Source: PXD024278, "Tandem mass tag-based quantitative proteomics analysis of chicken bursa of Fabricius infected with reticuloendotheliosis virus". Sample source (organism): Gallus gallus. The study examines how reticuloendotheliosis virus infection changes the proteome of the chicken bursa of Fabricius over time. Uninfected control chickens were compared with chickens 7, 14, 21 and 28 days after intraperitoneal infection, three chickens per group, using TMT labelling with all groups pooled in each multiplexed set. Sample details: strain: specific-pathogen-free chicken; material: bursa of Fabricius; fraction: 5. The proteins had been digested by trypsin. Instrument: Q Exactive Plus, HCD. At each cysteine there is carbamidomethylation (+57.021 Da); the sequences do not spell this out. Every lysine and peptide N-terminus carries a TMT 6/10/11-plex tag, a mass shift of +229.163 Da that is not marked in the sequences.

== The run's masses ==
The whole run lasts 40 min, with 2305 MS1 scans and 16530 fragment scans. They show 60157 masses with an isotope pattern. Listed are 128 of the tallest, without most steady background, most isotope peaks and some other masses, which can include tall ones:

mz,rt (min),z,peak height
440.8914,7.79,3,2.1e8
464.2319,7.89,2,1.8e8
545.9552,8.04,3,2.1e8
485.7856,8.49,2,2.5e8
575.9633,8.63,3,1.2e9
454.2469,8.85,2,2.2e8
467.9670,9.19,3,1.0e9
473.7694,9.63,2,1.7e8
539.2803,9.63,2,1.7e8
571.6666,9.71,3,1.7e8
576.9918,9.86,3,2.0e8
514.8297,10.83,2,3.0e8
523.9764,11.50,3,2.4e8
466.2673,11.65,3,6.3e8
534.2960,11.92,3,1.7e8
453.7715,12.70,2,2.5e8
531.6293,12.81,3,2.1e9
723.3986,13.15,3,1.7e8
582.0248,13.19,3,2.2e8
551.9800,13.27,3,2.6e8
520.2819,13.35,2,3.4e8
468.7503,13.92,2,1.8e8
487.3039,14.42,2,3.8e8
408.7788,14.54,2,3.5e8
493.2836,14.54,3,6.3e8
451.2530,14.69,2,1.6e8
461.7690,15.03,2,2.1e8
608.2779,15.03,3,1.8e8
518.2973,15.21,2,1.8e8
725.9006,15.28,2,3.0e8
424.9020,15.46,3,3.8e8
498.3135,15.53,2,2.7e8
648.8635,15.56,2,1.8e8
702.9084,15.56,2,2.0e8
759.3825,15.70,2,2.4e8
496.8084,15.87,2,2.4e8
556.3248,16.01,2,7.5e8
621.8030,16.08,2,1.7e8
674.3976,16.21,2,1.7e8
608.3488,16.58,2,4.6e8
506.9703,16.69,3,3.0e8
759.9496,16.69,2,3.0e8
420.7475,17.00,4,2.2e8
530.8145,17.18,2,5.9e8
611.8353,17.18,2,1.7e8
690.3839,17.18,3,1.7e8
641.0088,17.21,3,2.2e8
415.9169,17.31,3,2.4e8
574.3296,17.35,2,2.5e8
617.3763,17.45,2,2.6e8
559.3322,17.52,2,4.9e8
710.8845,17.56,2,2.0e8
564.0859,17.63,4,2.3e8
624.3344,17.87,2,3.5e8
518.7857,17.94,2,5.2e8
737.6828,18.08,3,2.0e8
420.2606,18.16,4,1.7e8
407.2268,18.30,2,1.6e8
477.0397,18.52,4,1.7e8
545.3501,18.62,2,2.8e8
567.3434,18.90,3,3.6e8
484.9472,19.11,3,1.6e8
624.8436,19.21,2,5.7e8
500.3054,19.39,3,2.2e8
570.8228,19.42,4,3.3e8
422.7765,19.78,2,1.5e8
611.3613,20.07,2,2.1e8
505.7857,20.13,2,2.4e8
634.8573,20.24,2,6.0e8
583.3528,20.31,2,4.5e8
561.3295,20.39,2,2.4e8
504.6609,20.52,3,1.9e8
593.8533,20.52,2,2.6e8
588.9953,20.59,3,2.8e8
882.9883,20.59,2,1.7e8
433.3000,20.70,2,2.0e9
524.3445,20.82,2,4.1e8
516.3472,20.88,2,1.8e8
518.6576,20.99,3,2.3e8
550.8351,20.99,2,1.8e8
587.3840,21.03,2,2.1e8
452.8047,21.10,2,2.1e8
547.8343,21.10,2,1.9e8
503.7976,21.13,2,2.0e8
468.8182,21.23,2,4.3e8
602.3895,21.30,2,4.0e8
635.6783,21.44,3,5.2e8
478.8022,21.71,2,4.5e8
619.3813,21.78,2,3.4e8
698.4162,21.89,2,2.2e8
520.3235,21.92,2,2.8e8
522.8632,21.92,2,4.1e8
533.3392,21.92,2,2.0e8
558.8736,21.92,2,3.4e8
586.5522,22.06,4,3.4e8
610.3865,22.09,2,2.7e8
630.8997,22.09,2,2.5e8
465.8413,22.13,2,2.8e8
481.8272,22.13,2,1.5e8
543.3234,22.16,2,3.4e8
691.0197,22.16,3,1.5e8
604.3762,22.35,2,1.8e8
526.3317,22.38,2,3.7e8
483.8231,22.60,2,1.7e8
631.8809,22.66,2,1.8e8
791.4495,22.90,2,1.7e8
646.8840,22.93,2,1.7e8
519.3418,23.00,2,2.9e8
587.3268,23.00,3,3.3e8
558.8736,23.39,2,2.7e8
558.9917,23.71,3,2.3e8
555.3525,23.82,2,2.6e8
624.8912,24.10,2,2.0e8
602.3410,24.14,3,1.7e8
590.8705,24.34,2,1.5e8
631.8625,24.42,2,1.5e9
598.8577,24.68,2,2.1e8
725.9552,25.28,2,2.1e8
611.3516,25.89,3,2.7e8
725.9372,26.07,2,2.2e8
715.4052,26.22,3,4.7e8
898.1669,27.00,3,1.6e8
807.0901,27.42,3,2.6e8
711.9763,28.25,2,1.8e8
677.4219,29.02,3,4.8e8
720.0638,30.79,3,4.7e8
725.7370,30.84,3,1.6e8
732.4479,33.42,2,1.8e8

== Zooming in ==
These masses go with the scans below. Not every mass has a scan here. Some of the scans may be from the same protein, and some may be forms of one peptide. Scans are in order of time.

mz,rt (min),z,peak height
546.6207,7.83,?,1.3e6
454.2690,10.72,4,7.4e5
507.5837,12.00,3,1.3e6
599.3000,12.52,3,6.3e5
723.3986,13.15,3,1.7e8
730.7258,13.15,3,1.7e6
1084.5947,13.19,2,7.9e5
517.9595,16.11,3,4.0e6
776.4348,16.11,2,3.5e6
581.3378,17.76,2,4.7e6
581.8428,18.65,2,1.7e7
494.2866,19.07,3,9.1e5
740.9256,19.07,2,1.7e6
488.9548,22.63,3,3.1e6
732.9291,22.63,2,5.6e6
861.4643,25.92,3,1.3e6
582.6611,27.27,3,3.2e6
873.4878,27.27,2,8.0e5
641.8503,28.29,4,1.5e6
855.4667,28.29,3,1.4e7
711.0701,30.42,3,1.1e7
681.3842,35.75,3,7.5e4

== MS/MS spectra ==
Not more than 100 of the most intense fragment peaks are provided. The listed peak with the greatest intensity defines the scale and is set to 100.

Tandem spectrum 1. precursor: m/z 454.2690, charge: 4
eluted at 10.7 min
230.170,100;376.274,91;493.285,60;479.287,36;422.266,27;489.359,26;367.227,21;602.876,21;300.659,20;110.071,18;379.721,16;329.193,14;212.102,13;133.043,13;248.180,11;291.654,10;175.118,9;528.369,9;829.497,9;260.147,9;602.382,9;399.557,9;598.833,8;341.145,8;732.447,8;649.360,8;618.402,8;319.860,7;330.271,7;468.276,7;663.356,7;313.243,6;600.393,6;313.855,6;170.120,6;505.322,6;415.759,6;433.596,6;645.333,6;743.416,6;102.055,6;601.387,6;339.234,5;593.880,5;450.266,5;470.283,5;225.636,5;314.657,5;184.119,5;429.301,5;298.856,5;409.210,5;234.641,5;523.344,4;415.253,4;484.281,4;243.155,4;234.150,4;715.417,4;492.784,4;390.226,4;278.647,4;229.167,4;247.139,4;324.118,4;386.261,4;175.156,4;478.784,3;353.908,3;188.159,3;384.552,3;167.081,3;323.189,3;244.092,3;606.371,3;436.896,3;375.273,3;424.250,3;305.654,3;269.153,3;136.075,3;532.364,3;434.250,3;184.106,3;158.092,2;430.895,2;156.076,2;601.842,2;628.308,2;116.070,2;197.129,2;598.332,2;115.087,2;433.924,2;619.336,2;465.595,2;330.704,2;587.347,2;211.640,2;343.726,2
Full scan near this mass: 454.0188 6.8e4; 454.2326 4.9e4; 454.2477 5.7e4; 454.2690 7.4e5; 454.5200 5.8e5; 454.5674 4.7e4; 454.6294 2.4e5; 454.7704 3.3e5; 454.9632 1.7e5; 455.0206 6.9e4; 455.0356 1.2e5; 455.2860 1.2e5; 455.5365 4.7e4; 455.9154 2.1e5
Ion assignments: 102.055 [imm(E)]; 110.071 [imm(H)]; 133.043 [imm(C(cam))]; 184.119 [b1²⁺]; 225.636 [b2-H2O²⁺]; 230.170 [tag ion]; 234.641 [b2²⁺]; 305.654 [b3-H2O²⁺]; 314.657 [b3²⁺]; 329.193 [b4³⁺]; 339.234 [a1]; 341.145 [internal-PNE]; 367.227 [b1]; 376.274 [y1]; 399.557 [b6³⁺]; 415.253 [y5²⁺]; 450.266 [b2-H2O]; 468.276 [b2]; 484.281 [b4-H2O²⁺]; 489.359 [y2]; 493.285 [b4²⁺]; 593.880 [y6²⁺]; 598.833 [b6²⁺]; 600.393 [y3-H2O]; 618.402 [y3]; 628.308 [b3]; 663.356 [b7²⁺]; 715.417 [y4-NH3]; 732.447 [y4]; 829.497 [y5]
Likeliest peptide: HTCKPNEIK
Confidence: 0.99
Source protein: UDP-glucose ceramide glucosyltransferase-like 1 (UGGT2, A0A8V0XQS7)

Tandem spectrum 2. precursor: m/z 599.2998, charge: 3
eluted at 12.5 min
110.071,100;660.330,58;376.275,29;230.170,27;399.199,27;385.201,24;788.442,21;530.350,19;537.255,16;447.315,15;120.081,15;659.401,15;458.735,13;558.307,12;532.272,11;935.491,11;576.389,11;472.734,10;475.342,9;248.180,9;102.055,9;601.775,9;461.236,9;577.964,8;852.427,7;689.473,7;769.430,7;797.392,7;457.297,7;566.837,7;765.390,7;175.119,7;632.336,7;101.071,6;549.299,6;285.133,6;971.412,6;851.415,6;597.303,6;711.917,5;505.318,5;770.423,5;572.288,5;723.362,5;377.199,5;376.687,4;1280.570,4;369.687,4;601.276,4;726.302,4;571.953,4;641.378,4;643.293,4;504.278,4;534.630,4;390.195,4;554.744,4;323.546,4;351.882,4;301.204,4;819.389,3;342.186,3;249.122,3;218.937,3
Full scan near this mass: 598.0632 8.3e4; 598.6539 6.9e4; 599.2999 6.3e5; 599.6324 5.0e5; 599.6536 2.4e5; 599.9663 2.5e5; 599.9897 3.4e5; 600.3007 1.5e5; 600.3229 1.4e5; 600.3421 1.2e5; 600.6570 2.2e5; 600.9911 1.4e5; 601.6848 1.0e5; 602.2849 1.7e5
Ion assignments: 101.071 [imm(Q)]; 102.055 [imm(E)]; 110.071 [imm(H)]; 120.081 [imm(F)]; 230.170 [tag ion]; 285.133 [internal-HF]; 301.204 [b1]; 376.275 [y1]; 390.195 [b5-H2O²⁺]; 399.199 [b5²⁺]; 447.315 [y2]; 461.236 [b2]; 472.734 [b6²⁺]; 504.278 [a3]; 530.350 [y3-CH4SO]; 532.272 [b3]; 537.255 [b7²⁺]; 577.964 [precursor-CH4SO³⁺]; 601.775 [b8²⁺]; 632.336 [a4]; 660.330 [b4]; 797.392 [b5]; 852.427 [y5]
Likeliest peptide: ACAQHFEEM(+15.99)AK
Confidence: 0.99
Source protein: Sulfhydryl oxidase (QSOX2, A0A8V1AD29)

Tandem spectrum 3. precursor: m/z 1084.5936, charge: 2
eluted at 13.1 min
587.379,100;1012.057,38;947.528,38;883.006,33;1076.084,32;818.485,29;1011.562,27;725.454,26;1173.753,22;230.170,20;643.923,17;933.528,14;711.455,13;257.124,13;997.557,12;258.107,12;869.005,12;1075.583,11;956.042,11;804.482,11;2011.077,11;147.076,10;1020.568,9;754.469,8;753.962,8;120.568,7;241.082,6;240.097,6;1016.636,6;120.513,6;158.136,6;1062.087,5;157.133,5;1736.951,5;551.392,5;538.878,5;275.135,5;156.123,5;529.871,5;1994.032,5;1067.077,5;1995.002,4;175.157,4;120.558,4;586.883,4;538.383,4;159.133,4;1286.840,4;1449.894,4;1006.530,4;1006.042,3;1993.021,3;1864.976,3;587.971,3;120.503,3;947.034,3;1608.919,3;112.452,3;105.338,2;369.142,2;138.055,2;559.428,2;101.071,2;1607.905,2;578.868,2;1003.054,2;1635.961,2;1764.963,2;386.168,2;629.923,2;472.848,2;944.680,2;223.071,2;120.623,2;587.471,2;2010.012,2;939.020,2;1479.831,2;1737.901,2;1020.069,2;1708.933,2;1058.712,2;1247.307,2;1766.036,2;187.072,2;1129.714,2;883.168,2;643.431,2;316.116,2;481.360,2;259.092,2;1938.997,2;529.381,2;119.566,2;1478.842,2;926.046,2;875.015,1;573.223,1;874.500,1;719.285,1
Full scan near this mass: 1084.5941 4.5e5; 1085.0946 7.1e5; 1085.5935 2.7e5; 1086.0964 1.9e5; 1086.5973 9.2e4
Ion assignments: 101.071 [imm(Q)]; 147.076 [y1]; 230.170 [tag ion]; 257.124 [y2-H2O]; 258.107 [y2-NH3]; 275.135 [y2]; 316.116 [internal-GEE]; 386.168 [y3-H2O]; 559.428 [a1]; 719.285 [y6]; 725.454 [b6²⁺]; 753.962 [b7²⁺]; 754.469 [b7²⁺ iso1]; 818.485 [b8²⁺]; 874.500 [b9-NH3²⁺]; 883.006 [b9²⁺]; 939.020 [b10-NH3²⁺]; 944.680 [b2]; 947.528 [b10²⁺]; 1003.054 [b11-NH3²⁺]; 1011.562 [b11²⁺]; 1012.057 [b11²⁺ iso1]; 1058.712 [b3]; 1075.583 [precursor-H2O²⁺]; 1076.084 [precursor-NH3²⁺]; 1173.753 [b4]; 1286.840 [b5]; 1449.894 [b6]; 1635.961 [b8]
Likeliest peptide: KKNDIYGEEEQQ
Confidence: 0.99
Source protein: Rab GDP dissociation inhibitor (GDI1, A0A8V0XWE1)

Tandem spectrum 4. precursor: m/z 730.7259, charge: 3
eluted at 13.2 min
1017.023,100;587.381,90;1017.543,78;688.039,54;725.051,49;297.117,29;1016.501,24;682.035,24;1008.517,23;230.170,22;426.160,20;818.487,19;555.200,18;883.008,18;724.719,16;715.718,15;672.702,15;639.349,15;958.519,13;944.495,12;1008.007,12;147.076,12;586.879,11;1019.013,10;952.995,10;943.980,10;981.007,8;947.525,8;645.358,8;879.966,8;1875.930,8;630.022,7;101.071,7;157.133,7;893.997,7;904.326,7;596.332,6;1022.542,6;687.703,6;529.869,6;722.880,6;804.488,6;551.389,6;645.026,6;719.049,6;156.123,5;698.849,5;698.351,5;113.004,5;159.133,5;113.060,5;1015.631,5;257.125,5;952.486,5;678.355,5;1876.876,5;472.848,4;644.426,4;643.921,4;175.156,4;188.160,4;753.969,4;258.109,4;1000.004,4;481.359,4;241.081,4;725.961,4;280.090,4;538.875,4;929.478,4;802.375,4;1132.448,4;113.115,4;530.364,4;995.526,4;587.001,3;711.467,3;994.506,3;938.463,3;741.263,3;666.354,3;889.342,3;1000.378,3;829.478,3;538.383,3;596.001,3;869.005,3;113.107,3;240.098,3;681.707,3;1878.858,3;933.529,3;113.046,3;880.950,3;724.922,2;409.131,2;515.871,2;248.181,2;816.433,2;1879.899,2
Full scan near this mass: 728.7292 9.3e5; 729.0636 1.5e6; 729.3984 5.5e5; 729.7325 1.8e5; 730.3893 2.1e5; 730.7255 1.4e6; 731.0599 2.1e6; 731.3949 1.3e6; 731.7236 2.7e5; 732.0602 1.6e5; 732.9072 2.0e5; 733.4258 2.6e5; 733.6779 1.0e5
Relative to scan 3, this peptide measures about 21.98 Da heavier. Shared peaks include that scan's b7²⁺, b8²⁺, b9²⁺ and y1. Moved by the same mass, divided by the ion's charge: scan 3's b10²⁺ to 958.519, b11²⁺ to 1022.542, y6 to 741.263.
Ion assignments: 101.071 [imm(Q)]; 147.076 [y1]; 230.170 [tag ion]; 257.125 [y2-H2O]; 258.109 [y2-NH3]; 409.131 [y3-NH3]; 426.160 [y3]; 472.848 [b2²⁺]; 529.869 [b3²⁺]; 555.200 [y4]; 587.381 [b4²⁺]; 643.921 [b5²⁺]; 644.426 [b5²⁺ iso1]; 724.719 [precursor-H2O³⁺]; 725.051 [precursor-NH3³⁺]; 741.263 [y6]; 753.969 [b7²⁺]; 802.375 [y11²⁺]; 818.487 [b8²⁺]; 883.008 [b9²⁺]; 904.326 [y7]; 958.519 [b10²⁺]; 1000.378 [y8-NH3]; 1022.542 [b11²⁺]; 1132.448 [y9]
Likeliest peptide: KKNDIYGEEEQQ, carrying a sodium ion in place of a proton (+21.982 Da) at an undetermined site
Confidence: 0.90
Source protein: Rab GDP dissociation inhibitor (GDI1, A0A8V0XWE1)

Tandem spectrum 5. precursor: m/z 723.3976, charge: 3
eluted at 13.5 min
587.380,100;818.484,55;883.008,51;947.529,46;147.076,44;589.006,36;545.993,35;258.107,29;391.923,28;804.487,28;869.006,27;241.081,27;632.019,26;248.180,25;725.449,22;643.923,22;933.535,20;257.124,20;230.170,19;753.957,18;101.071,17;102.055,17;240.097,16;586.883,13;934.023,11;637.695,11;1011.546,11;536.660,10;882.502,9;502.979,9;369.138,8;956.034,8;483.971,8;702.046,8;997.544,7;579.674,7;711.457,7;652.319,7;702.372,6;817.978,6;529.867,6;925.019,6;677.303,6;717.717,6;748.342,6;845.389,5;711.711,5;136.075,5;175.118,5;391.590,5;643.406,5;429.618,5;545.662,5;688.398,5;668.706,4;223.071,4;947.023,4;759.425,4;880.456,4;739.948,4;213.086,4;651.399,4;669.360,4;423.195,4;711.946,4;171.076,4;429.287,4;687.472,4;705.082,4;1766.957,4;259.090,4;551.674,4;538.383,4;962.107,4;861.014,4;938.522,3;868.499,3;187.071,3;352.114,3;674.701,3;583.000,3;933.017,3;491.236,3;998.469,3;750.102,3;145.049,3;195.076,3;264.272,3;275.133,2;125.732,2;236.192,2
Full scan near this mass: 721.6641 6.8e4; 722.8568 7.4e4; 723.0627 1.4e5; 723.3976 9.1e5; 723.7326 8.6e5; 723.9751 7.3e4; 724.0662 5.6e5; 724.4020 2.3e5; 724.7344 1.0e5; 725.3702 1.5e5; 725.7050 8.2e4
The same neutral mass as scan 3, at another charge and at about the same time. The peaks in common include that scan's b6²⁺, b7²⁺, b8²⁺, b9²⁺, b10²⁺, b11²⁺, y1 and y2.
Ion assignments: 101.071 [imm(Q)]; 102.055 [imm(E)]; 136.075 [imm(Y)]; 147.076 [y1]; 230.170 [tag ion]; 257.124 [y2-H2O]; 258.107 [y2-NH3]; 275.133 [y2]; 529.867 [b3²⁺]; 587.380 [b4²⁺]; 643.923 [b5²⁺]; 717.717 [precursor-NH3³⁺]; 725.449 [b6²⁺]; 753.957 [b7²⁺]; 818.484 [b8²⁺]; 883.008 [b9²⁺]; 938.522 [b10-H2O²⁺]; 947.529 [b10²⁺]; 1011.546 [b11²⁺]
Likeliest peptide: KKNDIYGEEEQQ
Confidence: 0.99
Source protein: Rab GDP dissociation inhibitor (GDI1, A0A8V0XWE1)

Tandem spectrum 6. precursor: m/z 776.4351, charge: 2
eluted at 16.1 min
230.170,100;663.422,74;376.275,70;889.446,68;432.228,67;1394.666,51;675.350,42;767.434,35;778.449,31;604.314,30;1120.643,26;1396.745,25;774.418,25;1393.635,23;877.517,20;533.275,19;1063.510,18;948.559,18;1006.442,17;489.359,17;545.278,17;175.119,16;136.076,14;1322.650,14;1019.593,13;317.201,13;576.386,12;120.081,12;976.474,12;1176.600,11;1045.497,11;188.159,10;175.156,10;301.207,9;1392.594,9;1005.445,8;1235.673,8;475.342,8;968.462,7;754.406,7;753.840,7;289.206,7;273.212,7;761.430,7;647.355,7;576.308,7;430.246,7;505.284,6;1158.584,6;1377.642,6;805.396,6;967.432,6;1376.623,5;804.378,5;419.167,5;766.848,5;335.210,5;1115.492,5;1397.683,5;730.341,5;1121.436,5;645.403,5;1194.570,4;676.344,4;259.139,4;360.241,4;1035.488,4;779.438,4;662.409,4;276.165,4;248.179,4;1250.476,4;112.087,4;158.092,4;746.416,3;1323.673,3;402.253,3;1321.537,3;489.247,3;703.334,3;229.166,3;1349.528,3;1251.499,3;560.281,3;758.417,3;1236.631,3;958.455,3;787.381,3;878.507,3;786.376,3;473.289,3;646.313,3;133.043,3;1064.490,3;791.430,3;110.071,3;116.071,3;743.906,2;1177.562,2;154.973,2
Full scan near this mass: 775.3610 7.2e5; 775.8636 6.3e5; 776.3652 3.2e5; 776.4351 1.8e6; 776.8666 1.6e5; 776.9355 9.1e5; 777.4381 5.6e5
Ion assignments: 230.170 [tag ion]; 289.206 [a1]; 317.201 [b1]; 376.275 [y1]; 432.228 [b2]; 489.359 [y2]; 505.284 [a3]; 533.275 [b3]; 576.386 [y3]; 604.314 [b4]; 647.355 [a5]; 663.422 [y4]; 675.350 [b5]; 767.434 [precursor-H2O²⁺]; 774.418 [b6]; 778.449 [y5]; 877.517 [y6]; 889.446 [b7]; 948.559 [y7]; 976.474 [b8]; 1019.593 [y8]; 1045.497 [b9-H2O]; 1063.510 [b9]; 1120.643 [y9]; 1158.584 [b10-H2O]; 1176.600 [b10]; 1235.673 [y10]
Likeliest peptide: SDTAAVDSSIK
Confidence: 0.99
Source protein: Protein zwilch (ZWILCH, A0A8V0YY18)

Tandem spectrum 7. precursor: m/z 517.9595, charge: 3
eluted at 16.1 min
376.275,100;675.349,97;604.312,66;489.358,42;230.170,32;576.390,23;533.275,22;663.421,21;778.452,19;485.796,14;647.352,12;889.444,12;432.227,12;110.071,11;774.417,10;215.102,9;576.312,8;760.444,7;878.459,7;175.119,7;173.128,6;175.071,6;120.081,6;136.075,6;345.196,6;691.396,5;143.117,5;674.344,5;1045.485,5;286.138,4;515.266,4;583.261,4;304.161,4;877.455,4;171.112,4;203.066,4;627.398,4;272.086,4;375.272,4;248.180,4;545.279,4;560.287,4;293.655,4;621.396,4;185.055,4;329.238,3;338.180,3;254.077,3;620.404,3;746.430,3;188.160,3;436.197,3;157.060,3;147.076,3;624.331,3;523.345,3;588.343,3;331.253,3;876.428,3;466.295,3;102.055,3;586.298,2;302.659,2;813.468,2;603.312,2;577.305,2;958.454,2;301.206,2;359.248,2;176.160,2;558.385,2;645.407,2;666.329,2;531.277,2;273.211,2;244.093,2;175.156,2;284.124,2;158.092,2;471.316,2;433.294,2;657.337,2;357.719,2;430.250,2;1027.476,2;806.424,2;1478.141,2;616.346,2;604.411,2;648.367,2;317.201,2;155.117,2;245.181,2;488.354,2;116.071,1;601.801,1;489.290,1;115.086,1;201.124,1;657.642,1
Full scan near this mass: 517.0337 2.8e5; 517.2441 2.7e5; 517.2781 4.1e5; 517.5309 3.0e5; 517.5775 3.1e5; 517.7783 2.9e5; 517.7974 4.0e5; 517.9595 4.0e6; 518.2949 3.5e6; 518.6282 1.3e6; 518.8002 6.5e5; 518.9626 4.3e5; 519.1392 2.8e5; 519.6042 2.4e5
The same neutral mass as scan 6, at another charge and at about the same time. The peaks in common include that scan's b5, b6, b7, y1, y2, y3, y4 and y5.
Ion assignments: 143.117 [internal-AV-CO]; 147.076 [internal-SS-CO]; 157.060 [internal-SS-H2O]; 171.112 [internal-AV]; 173.128 [internal-SI-CO]; 175.071 [internal-SS]; 185.055 [internal-DS-H2O]; 201.124 [internal-SI]; 203.066 [internal-DS]; 215.102 [internal-VD]; 230.170 [tag ion]; 245.181 [y2²⁺]; 286.138 [internal-AVD]; 317.201 [b1]; 359.248 [y1-NH3]; 376.275 [y1]; 432.227 [b2]; 489.358 [y2]; 515.266 [b3-H2O]; 533.275 [b3]; 558.385 [y3-H2O]; 576.390 [y3]; 586.298 [b4-H2O]; 604.312 [b4]; 645.407 [y4-H2O]; 647.352 [a5]; 657.337 [b5-H2O]; 663.421 [y4]; 675.349 [b5]; 760.444 [y5-H2O]; 774.417 [b6]; 778.452 [y5]; 889.444 [b7]
Likeliest peptide: SDTAAVDSSIK
Confidence: 0.99
Source protein: Protein zwilch (ZWILCH, A0A8V0YY18)

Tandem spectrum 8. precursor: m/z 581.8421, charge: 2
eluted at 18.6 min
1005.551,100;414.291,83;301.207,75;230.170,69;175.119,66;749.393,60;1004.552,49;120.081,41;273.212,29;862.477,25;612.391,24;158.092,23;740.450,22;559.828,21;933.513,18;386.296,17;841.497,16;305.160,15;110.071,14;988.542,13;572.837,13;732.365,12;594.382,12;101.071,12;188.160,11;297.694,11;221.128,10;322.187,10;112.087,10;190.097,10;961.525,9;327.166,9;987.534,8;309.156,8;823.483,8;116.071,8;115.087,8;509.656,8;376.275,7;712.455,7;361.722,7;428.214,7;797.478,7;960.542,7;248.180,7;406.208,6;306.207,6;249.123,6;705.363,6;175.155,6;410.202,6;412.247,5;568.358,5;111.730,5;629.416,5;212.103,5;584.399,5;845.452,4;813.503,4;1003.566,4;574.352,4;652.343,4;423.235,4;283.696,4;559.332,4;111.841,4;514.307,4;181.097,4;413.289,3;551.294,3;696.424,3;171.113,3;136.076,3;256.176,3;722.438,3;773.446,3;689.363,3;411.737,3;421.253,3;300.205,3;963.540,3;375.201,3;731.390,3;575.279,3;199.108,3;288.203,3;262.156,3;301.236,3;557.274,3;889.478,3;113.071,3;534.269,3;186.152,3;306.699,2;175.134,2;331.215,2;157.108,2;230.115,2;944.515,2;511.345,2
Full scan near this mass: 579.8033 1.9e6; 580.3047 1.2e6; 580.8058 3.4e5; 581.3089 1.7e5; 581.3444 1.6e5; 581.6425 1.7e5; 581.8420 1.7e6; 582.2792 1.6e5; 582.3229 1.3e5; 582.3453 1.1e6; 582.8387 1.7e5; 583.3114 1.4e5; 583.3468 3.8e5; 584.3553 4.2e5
Ion assignments: 101.071 [imm(Q)]; 112.087 [imm(R-NH3)]; 120.081 [imm(F)]; 157.108 [y1-H2O]; 158.092 [y1-NH3]; 171.113 [internal-PT-CO]; 175.119 [y1]; 181.097 [internal-PT-H2O]; 199.108 [internal-PT]; 212.103 [internal-TQ-H2O]; 221.128 [internal-TF-CO]; 230.115 [internal-TQ]; 230.170 [tag ion]; 249.123 [internal-TF]; 273.212 [a1]; 301.207 [b1]; 305.160 [y2-NH3]; 309.156 [internal-PTQ-H2O]; 322.187 [y2]; 327.166 [internal-PTQ]; 375.201 [y6²⁺]; 386.296 [a2]; 406.208 [y3-NH3]; 414.291 [b2]; 423.235 [y3]; 428.214 [internal-PTQT]; 511.345 [b3]; 534.269 [y4-NH3]; 551.294 [y4]; 572.837 [precursor-H2O²⁺]; 575.279 [internal-PTQTF]; 584.399 [a4]; 594.382 [b4-H2O]; 612.391 [b4]; 652.343 [y5]; 712.455 [a5]; 722.438 [b5-H2O]; 731.390 [y6-H2O]; 732.365 [y6-NH3]; 740.450 [b5]; 749.393 [y6]; 813.503 [a6]; 823.483 [b6-H2O]; 841.497 [b6]; 845.452 [y7-NH3]; 862.477 [y7]
Likeliest peptide: ALPTQTFR
Confidence: 0.99
Source protein: Capping protein regulator and myosin 1 linker 2 (RLTPR, A0A8V0ZPC8)

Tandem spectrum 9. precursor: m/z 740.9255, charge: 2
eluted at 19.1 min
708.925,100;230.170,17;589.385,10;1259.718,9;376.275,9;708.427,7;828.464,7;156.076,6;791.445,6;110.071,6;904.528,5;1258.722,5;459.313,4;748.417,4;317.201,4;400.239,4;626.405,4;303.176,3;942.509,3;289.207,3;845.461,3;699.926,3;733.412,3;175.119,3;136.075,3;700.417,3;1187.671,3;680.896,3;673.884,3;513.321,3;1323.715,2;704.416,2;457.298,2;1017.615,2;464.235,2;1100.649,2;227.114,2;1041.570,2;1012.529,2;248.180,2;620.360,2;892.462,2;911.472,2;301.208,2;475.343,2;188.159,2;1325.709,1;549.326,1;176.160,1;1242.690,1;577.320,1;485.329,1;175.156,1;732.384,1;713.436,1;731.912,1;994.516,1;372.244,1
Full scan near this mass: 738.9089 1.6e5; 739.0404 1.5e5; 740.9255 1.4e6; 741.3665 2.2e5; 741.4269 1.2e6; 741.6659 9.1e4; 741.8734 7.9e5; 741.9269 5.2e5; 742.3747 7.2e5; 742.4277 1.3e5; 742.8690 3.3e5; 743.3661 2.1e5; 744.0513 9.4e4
Ion assignments: 230.170 [tag ion]; 289.207 [a1]; 317.201 [b1]; 376.275 [y1]; 400.239 [b2-CH4SO]; 464.235 [b2]; 475.343 [y2]; 513.321 [b3-CH4SO]; 549.326 [a3]; 577.320 [b3]; 589.385 [y3]; 626.405 [b4-CH4SO]; 704.416 [y4]; 708.925 [precursor-CH4SO²⁺]; 713.436 [b5-CH4SO]; 731.912 [precursor-H2O²⁺]; 791.445 [y5]; 828.464 [b6-CH4SO]; 892.462 [b6]; 904.528 [y6]; 942.509 [b7-CH4SO]; 1017.615 [y7]; 1041.570 [b8-CH4SO]; 1100.649 [y8-CH4SO]
Likeliest peptide: SM(+15.99)ILSDNVK
Confidence: 0.99
Source protein: Rho GTPase-activating protein 15 (ARHGAP15, Q5ZMM3)

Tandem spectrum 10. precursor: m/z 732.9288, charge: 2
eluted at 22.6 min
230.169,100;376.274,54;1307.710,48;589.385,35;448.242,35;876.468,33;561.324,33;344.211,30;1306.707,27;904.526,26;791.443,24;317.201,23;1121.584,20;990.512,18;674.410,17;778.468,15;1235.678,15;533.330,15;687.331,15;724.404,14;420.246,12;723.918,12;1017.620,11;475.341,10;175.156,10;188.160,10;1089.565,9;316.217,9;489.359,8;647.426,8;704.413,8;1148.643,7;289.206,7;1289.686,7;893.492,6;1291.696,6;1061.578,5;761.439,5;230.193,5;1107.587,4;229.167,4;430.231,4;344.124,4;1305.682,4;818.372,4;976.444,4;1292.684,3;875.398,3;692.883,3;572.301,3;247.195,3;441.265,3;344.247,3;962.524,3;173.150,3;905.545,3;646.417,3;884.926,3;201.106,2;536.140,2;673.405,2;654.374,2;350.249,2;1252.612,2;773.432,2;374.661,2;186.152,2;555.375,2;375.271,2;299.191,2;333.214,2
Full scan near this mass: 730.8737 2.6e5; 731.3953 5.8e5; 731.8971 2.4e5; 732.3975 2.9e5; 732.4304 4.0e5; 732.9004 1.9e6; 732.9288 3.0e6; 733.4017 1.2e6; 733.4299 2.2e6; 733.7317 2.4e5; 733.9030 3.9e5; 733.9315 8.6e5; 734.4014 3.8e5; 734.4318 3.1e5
Compared with scan 9, this peptide measures about 15.99 Da lighter. Shared peaks include scan 9's b1, y1, y2, y3, y4, y5, y6 and y7. Shifted by that mass: that scan's b2 to 448.242, b3 to 561.324, b6 to 876.468.
Ion assignments: 230.169 [tag ion]; 289.206 [a1]; 317.201 [b1]; 376.274 [y1]; 420.246 [a2]; 430.231 [b2-H2O]; 448.242 [b2]; 475.341 [y2]; 533.330 [a3]; 561.324 [b3]; 589.385 [y3]; 646.417 [a4]; 674.410 [b4]; 704.413 [y4]; 723.918 [precursor-H2O²⁺]; 724.404 [precursor-NH3²⁺]; 761.439 [b5]; 773.432 [y5-H2O]; 791.443 [y5]; 876.468 [b6]; 904.526 [y6]; 990.512 [b7]; 1017.620 [y7]; 1061.578 [a8]; 1089.565 [b8]; 1148.643 [y8]
Likeliest peptide: SMILSDNVK
Confidence: 0.99
Source protein: Rho GTPase-activating protein 15 (ARHGAP15, Q5ZMM3)
Likely interfering peptide: NPMDMGTIK, charge 2, m/z 732.90; its peaks: 441.265 [b2]; 489.359 [y2]; 572.301 [b3]; 647.426 [y4]; 687.331 [b4]; 778.468 [y5]; 818.372 [b5]; 875.398 [b6]; 893.492 [y6]; 976.444 [b7]; 1121.584 [y8]

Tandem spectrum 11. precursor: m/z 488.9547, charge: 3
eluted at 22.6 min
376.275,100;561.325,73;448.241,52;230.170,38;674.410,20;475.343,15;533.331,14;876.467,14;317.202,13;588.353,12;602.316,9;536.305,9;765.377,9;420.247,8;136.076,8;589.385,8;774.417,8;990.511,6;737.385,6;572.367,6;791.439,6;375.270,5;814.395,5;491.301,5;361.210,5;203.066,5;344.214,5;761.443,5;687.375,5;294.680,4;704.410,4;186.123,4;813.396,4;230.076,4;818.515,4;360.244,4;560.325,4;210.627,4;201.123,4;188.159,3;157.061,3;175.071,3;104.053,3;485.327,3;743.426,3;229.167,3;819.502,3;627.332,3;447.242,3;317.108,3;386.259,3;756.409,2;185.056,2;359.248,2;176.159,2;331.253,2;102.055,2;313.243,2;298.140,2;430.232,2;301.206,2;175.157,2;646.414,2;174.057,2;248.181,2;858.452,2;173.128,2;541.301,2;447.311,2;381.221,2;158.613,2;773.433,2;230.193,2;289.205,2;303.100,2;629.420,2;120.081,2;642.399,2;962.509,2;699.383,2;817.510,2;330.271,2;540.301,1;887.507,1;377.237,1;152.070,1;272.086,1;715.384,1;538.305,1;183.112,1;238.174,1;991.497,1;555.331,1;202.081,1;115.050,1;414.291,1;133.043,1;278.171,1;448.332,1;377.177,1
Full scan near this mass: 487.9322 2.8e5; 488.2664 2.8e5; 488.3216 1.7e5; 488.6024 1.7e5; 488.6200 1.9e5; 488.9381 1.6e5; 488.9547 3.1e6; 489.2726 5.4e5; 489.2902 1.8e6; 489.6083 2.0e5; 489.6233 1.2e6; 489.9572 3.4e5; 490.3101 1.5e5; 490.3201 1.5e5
Same neutral mass as scan 10, in a different charge state and at about the same time. The peaks in common include scan 10's b5, b6, b7, y1, y2, y3, y4 and y5.
Ion assignments: 104.053 [imm(M)]; 173.128 [internal-LS-CO]; 175.071 [internal-SD-CO]; 183.112 [internal-LS-H2O]; 185.056 [internal-SD-H2O]; 201.123 [internal-LS]; 202.081 [internal-DN-CO]; 203.066 [internal-SD]; 230.076 [internal-DN]; 230.170 [tag ion]; 238.174 [y2²⁺]; 289.205 [a1]; 317.108 [internal-SDN]; 317.202 [b1]; 359.248 [y1-NH3]; 376.275 [y1]; 420.247 [a2]; 430.232 [b2-H2O]; 448.241 [b2]; 475.343 [y2]; 533.331 [a3]; 561.325 [b3]; 589.385 [y3]; 646.414 [a4]; 674.410 [b4]; 704.410 [y4]; 743.426 [b5-H2O]; 761.443 [b5]; 773.433 [y5-H2O]; 774.417 [y5-NH3]; 791.439 [y5]; 858.452 [b6-H2O]; 876.467 [b6]; 887.507 [y6-NH3]; 962.509 [a7]; 990.511 [b7]
Likeliest peptide: SMILSDNVK
Confidence: 0.99
Source protein: Rho GTPase-activating protein 15 (ARHGAP15, Q5ZMM3)

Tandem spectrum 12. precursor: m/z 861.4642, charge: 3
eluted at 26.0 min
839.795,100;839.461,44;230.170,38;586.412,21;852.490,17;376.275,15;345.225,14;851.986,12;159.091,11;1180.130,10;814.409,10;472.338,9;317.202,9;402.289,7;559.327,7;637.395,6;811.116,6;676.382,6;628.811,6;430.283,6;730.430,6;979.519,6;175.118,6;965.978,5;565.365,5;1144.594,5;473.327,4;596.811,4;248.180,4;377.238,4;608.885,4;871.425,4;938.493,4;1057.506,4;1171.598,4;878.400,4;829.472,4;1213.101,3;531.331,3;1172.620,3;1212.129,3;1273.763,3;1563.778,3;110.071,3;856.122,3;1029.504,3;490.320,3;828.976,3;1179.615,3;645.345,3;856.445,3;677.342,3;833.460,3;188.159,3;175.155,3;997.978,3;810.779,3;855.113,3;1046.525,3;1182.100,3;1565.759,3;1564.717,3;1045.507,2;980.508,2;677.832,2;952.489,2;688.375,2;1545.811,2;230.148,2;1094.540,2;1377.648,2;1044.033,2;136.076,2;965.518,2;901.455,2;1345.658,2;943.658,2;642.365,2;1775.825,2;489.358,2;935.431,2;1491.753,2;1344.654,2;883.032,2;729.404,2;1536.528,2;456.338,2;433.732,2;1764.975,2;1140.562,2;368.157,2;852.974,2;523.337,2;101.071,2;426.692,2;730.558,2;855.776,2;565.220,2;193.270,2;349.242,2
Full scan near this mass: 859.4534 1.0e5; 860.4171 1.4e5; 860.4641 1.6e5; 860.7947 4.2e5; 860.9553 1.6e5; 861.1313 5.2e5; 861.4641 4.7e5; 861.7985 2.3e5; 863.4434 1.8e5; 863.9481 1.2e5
Ion assignments: 159.091 [imm(W)]; 230.170 [tag ion]; 317.202 [b1]; 376.275 [y1]; 402.289 [a2]; 430.283 [b2]; 472.338 [y4²⁺]; 489.358 [y2]; 531.331 [a3]; 559.327 [b3]; 565.365 [y6²⁺]; 586.412 [y3]; 608.885 [y7²⁺]; 637.395 [y8²⁺]; 642.365 [b4-CH4SO]; 730.430 [y9²⁺]; 814.409 [b6-CH4SO]; 839.461 [precursor-CH4SO³⁺]; 839.795 [precursor-CH4SO³⁺ iso1]; 851.986 [y11²⁺]; 852.490 [y11²⁺ iso1]; 855.113 [precursor-NH3³⁺]; 878.400 [b6]; 935.431 [b7]; 943.658 [y4]; 997.978 [b14²⁺]; 1046.525 [b15²⁺]; 1057.506 [b8-CH4SO]; 1094.540 [b16-NH3²⁺]
Likeliest peptide: SIEM(+15.99)GDGWWGSGEKPLK isolated at M+2
Confidence: 0.99
Source protein: Epoxide hydrolase 1 (EPHX1L, E1C7F4)

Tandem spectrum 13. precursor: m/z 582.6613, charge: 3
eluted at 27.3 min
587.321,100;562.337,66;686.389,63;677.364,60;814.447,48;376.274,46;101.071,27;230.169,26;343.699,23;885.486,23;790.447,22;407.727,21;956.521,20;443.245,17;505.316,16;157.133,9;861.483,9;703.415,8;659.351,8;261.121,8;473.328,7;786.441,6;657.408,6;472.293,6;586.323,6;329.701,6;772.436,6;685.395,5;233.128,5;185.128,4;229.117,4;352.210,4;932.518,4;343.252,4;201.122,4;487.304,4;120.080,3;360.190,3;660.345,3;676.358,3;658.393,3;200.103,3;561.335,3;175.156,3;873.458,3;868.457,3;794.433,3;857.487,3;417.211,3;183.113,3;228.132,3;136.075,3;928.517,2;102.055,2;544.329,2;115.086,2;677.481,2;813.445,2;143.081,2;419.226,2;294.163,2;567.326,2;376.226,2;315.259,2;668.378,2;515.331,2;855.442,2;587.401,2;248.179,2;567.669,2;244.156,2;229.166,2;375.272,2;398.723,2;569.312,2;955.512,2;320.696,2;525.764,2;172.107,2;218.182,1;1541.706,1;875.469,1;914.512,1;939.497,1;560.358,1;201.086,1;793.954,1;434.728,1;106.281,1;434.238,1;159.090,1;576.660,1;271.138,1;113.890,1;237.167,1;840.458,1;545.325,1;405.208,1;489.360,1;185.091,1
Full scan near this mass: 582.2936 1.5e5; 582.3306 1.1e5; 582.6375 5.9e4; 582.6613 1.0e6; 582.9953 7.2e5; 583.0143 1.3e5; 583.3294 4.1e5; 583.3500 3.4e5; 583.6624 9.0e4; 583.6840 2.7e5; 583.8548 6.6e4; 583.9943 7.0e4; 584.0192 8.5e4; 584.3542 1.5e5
Ion assignments: 101.071 [imm(Q)]; 102.055 [imm(E)]; 115.086 [internal-AA-CO]; 143.081 [internal-AA]; 157.133 [internal-AL-CO]; 172.107 [internal-QA-CO]; 185.128 [internal-AL]; 200.103 [internal-QA]; 201.122 [internal-LD-CO]; 228.132 [internal-VQ]; 229.117 [internal-LD]; 230.169 [tag ion]; 244.156 [y2-H2O²⁺]; 271.138 [internal-QAA]; 315.259 [a1]; 343.252 [b1]; 376.274 [y1]; 472.293 [b2]; 487.304 [y2-H2O]; 505.316 [y2]; 544.329 [y3-H2O]; 562.337 [y3]; 569.312 [b3-H2O]; 576.660 [precursor-H2O³⁺]; 587.321 [b3]; 658.393 [a4]; 659.351 [y4-H2O]; 668.378 [b4-H2O]; 677.364 [y4]; 686.389 [b4]; 772.436 [y5-H2O]; 790.447 [y5]; 814.447 [b5]; 857.487 [a6]; 861.483 [y6]; 868.457 [b6-NH3]; 885.486 [b6]; 914.512 [y7-H2O]; 932.518 [y7]; 939.497 [b7-NH3]; 956.521 [b7]
Likeliest peptide: LEDVQAALDGEK
Confidence: 0.99
Source protein: Nuclear receptor coactivator 5 (NCOA5, A0A8V0YKC6)

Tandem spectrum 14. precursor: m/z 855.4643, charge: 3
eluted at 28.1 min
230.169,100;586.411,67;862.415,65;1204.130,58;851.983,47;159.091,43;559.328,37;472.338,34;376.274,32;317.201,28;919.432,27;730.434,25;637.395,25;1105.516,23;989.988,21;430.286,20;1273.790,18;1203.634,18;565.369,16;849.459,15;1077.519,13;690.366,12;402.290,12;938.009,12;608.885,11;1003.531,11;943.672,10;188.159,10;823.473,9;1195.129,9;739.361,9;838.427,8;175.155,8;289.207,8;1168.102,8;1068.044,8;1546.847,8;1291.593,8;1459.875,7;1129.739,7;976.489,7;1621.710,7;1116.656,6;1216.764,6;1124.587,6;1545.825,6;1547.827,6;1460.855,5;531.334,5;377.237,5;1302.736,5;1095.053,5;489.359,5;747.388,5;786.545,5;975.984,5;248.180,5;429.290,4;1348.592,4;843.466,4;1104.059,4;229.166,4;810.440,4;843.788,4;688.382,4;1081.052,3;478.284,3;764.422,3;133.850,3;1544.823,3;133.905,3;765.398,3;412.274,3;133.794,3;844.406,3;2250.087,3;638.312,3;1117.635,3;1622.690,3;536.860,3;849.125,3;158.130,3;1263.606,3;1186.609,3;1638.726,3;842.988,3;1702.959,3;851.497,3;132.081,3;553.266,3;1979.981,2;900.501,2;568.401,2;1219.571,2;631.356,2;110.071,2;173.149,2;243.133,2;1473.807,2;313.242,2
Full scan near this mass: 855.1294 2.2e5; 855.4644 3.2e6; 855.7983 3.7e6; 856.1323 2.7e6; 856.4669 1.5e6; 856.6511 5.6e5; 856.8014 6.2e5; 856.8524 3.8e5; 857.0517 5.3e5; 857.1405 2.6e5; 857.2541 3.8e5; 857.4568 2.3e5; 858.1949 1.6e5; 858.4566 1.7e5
Ion assignments: 159.091 [imm(W)]; 230.169 [tag ion]; 243.133 [internal-IE]; 289.207 [a1]; 317.201 [b1]; 376.274 [y1]; 402.290 [a2]; 412.274 [b2-H2O]; 430.286 [b2]; 472.338 [y4²⁺]; 489.359 [y2]; 531.334 [a3]; 536.860 [y5²⁺]; 559.328 [b3]; 565.369 [y6²⁺]; 568.401 [y3-H2O]; 586.411 [y3]; 608.885 [y7²⁺]; 631.356 [internal-SGEK]; 637.395 [y8²⁺]; 690.366 [b4]; 730.434 [y9²⁺]; 747.388 [b5]; 823.473 [y10²⁺]; 843.466 [y11-NH3²⁺]; 844.406 [b6-H2O]; 849.459 [precursor-H2O³⁺]; 851.983 [y11²⁺]; 862.415 [b6]; 900.501 [y12-H2O²⁺]; 919.432 [b7]; 938.009 [y13²⁺]; 943.672 [y4]; 989.988 [b14²⁺]; 1003.531 [y14²⁺]; 1068.044 [y15²⁺]; 1077.519 [a8]; 1095.053 [b16²⁺]; 1105.516 [b8]; 1124.587 [y16²⁺]; 1129.739 [y6]; 1216.764 [y7]; 1263.606 [a9]; 1273.790 [y8]; 1291.593 [b9]; 1459.875 [y9]; 1621.710 [b13]; 1702.959 [y11]
Likeliest peptide: SIEMGDGWWGSGEKPLK
Confidence: 0.99
Source protein: Epoxide hydrolase 1 (EPHX1L, E1C7F4)

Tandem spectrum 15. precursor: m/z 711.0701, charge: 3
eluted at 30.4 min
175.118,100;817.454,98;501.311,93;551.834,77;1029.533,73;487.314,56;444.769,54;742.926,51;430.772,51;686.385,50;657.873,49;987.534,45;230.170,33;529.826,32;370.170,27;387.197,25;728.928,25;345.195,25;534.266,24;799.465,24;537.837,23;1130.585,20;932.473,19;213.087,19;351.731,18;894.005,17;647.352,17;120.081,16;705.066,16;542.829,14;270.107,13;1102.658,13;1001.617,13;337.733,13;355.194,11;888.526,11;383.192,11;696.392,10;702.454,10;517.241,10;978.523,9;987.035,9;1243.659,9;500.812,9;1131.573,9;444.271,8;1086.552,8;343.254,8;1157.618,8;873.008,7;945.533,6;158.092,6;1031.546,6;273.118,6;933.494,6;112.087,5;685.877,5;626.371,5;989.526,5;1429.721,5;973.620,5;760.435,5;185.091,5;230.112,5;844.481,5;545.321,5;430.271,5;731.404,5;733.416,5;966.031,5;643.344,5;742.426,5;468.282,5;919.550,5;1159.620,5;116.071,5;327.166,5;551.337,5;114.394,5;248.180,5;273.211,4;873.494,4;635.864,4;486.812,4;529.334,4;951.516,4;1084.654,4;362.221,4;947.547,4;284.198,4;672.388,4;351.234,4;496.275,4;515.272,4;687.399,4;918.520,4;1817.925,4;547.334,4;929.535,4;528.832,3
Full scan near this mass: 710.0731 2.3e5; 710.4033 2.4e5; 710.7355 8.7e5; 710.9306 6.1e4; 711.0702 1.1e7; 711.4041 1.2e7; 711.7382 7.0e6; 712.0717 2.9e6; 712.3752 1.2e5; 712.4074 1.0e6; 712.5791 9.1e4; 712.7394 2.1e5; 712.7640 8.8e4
Ion assignments: 112.087 [imm(R-NH3)]; 120.081 [imm(F)]; 158.092 [y1-NH3]; 175.118 [y1]; 185.091 [internal-PD-CO]; 213.087 [internal-PD]; 230.170 [tag ion]; 270.107 [internal-PDG]; 273.118 [y2-NH3]; 284.198 [internal-GLI]; 345.195 [b1]; 351.731 [b2²⁺]; 370.170 [y3-NH3]; 383.192 [internal-PDGL]; 387.197 [y3]; 444.769 [b3²⁺]; 496.275 [internal-PDGLI]; 501.311 [b4²⁺]; 515.272 [y9²⁺]; 517.241 [y4-NH3]; 534.266 [y4]; 542.829 [b5-H2O²⁺]; 551.834 [b5²⁺]; 643.344 [internal-PDGLIF]; 647.352 [y5]; 657.873 [b7²⁺]; 686.385 [b8²⁺]; 702.454 [b2]; 705.066 [precursor-H2O³⁺]; 742.426 [y6-H2O]; 742.926 [b9²⁺]; 760.435 [y6]; 799.465 [b10²⁺]; 817.454 [y7]; 873.008 [b11²⁺]; 888.526 [b3]; 894.005 [y13²⁺]; 932.473 [y8]; 973.620 [a4]; 1001.617 [b4]; 1029.533 [y9]; 1084.654 [b5-H2O]; 1102.658 [b5]; 1130.585 [y10]; 1243.659 [y11]; 1429.721 [y12]
Likeliest peptide: DKWLTPDGLIFPDR
Confidence: 0.99
Source protein: type I protein arginine methyltransferase (prmt1, A0A292SXQ0)

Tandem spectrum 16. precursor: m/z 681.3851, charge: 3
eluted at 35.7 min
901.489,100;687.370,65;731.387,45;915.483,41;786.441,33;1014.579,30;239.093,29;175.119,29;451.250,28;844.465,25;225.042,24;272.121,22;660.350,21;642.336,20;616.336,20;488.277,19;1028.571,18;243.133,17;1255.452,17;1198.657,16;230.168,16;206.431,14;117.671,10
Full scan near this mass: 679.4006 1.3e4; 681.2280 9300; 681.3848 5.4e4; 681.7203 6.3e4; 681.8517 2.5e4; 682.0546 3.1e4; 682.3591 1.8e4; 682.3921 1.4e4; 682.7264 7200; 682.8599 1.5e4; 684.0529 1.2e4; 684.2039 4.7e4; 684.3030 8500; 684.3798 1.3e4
Ion assignments: 175.119 [y1]; 230.168 [tag ion]; 243.133 [internal-LE]; 488.277 [y4]; 616.336 [y5]; 642.336 [b4-H2O]; 660.350 [b4]; 687.370 [y6]; 731.387 [b5]; 786.441 [y7]; 844.465 [b6]; 901.489 [b7]; 915.483 [y8]; 1014.579 [b8]; 1028.571 [y9]; 1198.657 [y11]
Likeliest peptide: NNTTALGLLEVAQALER
Confidence: 0.99
Source protein: Capping protein regulator and myosin 1 linker 2 (RLTPR, A0A8V0ZPC8)

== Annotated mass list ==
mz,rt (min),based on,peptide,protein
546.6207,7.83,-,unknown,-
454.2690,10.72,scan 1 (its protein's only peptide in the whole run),HTCKPNEIK,UGGT2 (rests on one peptide)
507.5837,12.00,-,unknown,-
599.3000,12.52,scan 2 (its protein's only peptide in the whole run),ACAQHFEEM(+15.99)AK,QSOX2 (rests on one peptide)
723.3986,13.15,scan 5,KKNDIYGEEEQQ,GDI1
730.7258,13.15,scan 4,"KKNDIYGEEEQQ and a sodium ion in place of a proton (+21.982 Da), position not fixed by the fragments",GDI1
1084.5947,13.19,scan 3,KKNDIYGEEEQQ,GDI1
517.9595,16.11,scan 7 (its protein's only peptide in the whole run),SDTAAVDSSIK,ZWILCH (rests on one peptide)
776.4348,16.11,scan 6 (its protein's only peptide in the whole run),SDTAAVDSSIK,ZWILCH (rests on one peptide)
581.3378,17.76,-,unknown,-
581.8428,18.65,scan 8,ALPTQTFR,RLTPR
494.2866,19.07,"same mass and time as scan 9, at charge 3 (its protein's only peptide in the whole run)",SM(+15.99)ILSDNVK,ARHGAP15 (rests on one peptide)
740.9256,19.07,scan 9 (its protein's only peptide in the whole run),SM(+15.99)ILSDNVK,ARHGAP15 (rests on one peptide)
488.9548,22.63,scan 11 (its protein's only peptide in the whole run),SMILSDNVK,ARHGAP15 (rests on one peptide)
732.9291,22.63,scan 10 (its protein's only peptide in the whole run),SMILSDNVK,ARHGAP15 (rests on one peptide)
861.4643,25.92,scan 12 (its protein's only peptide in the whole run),SIEM(+15.99)GDGWWGSGEKPLK isolated at M+2,EPHX1L (rests on one peptide)
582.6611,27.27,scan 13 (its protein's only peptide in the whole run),LEDVQAALDGEK,NCOA5 (rests on one peptide)
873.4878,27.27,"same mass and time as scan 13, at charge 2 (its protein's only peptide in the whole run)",LEDVQAALDGEK,NCOA5 (rests on one peptide)
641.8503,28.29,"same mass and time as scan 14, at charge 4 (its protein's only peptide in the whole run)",SIEMGDGWWGSGEKPLK,EPHX1L (rests on one peptide)
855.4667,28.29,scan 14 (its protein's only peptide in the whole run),SIEMGDGWWGSGEKPLK,EPHX1L (rests on one peptide)
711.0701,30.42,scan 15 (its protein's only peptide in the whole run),DKWLTPDGLIFPDR,prmt1 (rests on one peptide)
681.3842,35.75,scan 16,NNTTALGLLEVAQALER,RLTPR

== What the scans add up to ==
- Scans 8 and 16: 2 peptides of Capping protein regulator and myosin 1 linker 2 (RLTPR, A0A8V0ZPC8). These scans cover residues 609-625 and 669-676 of its 1435 residues.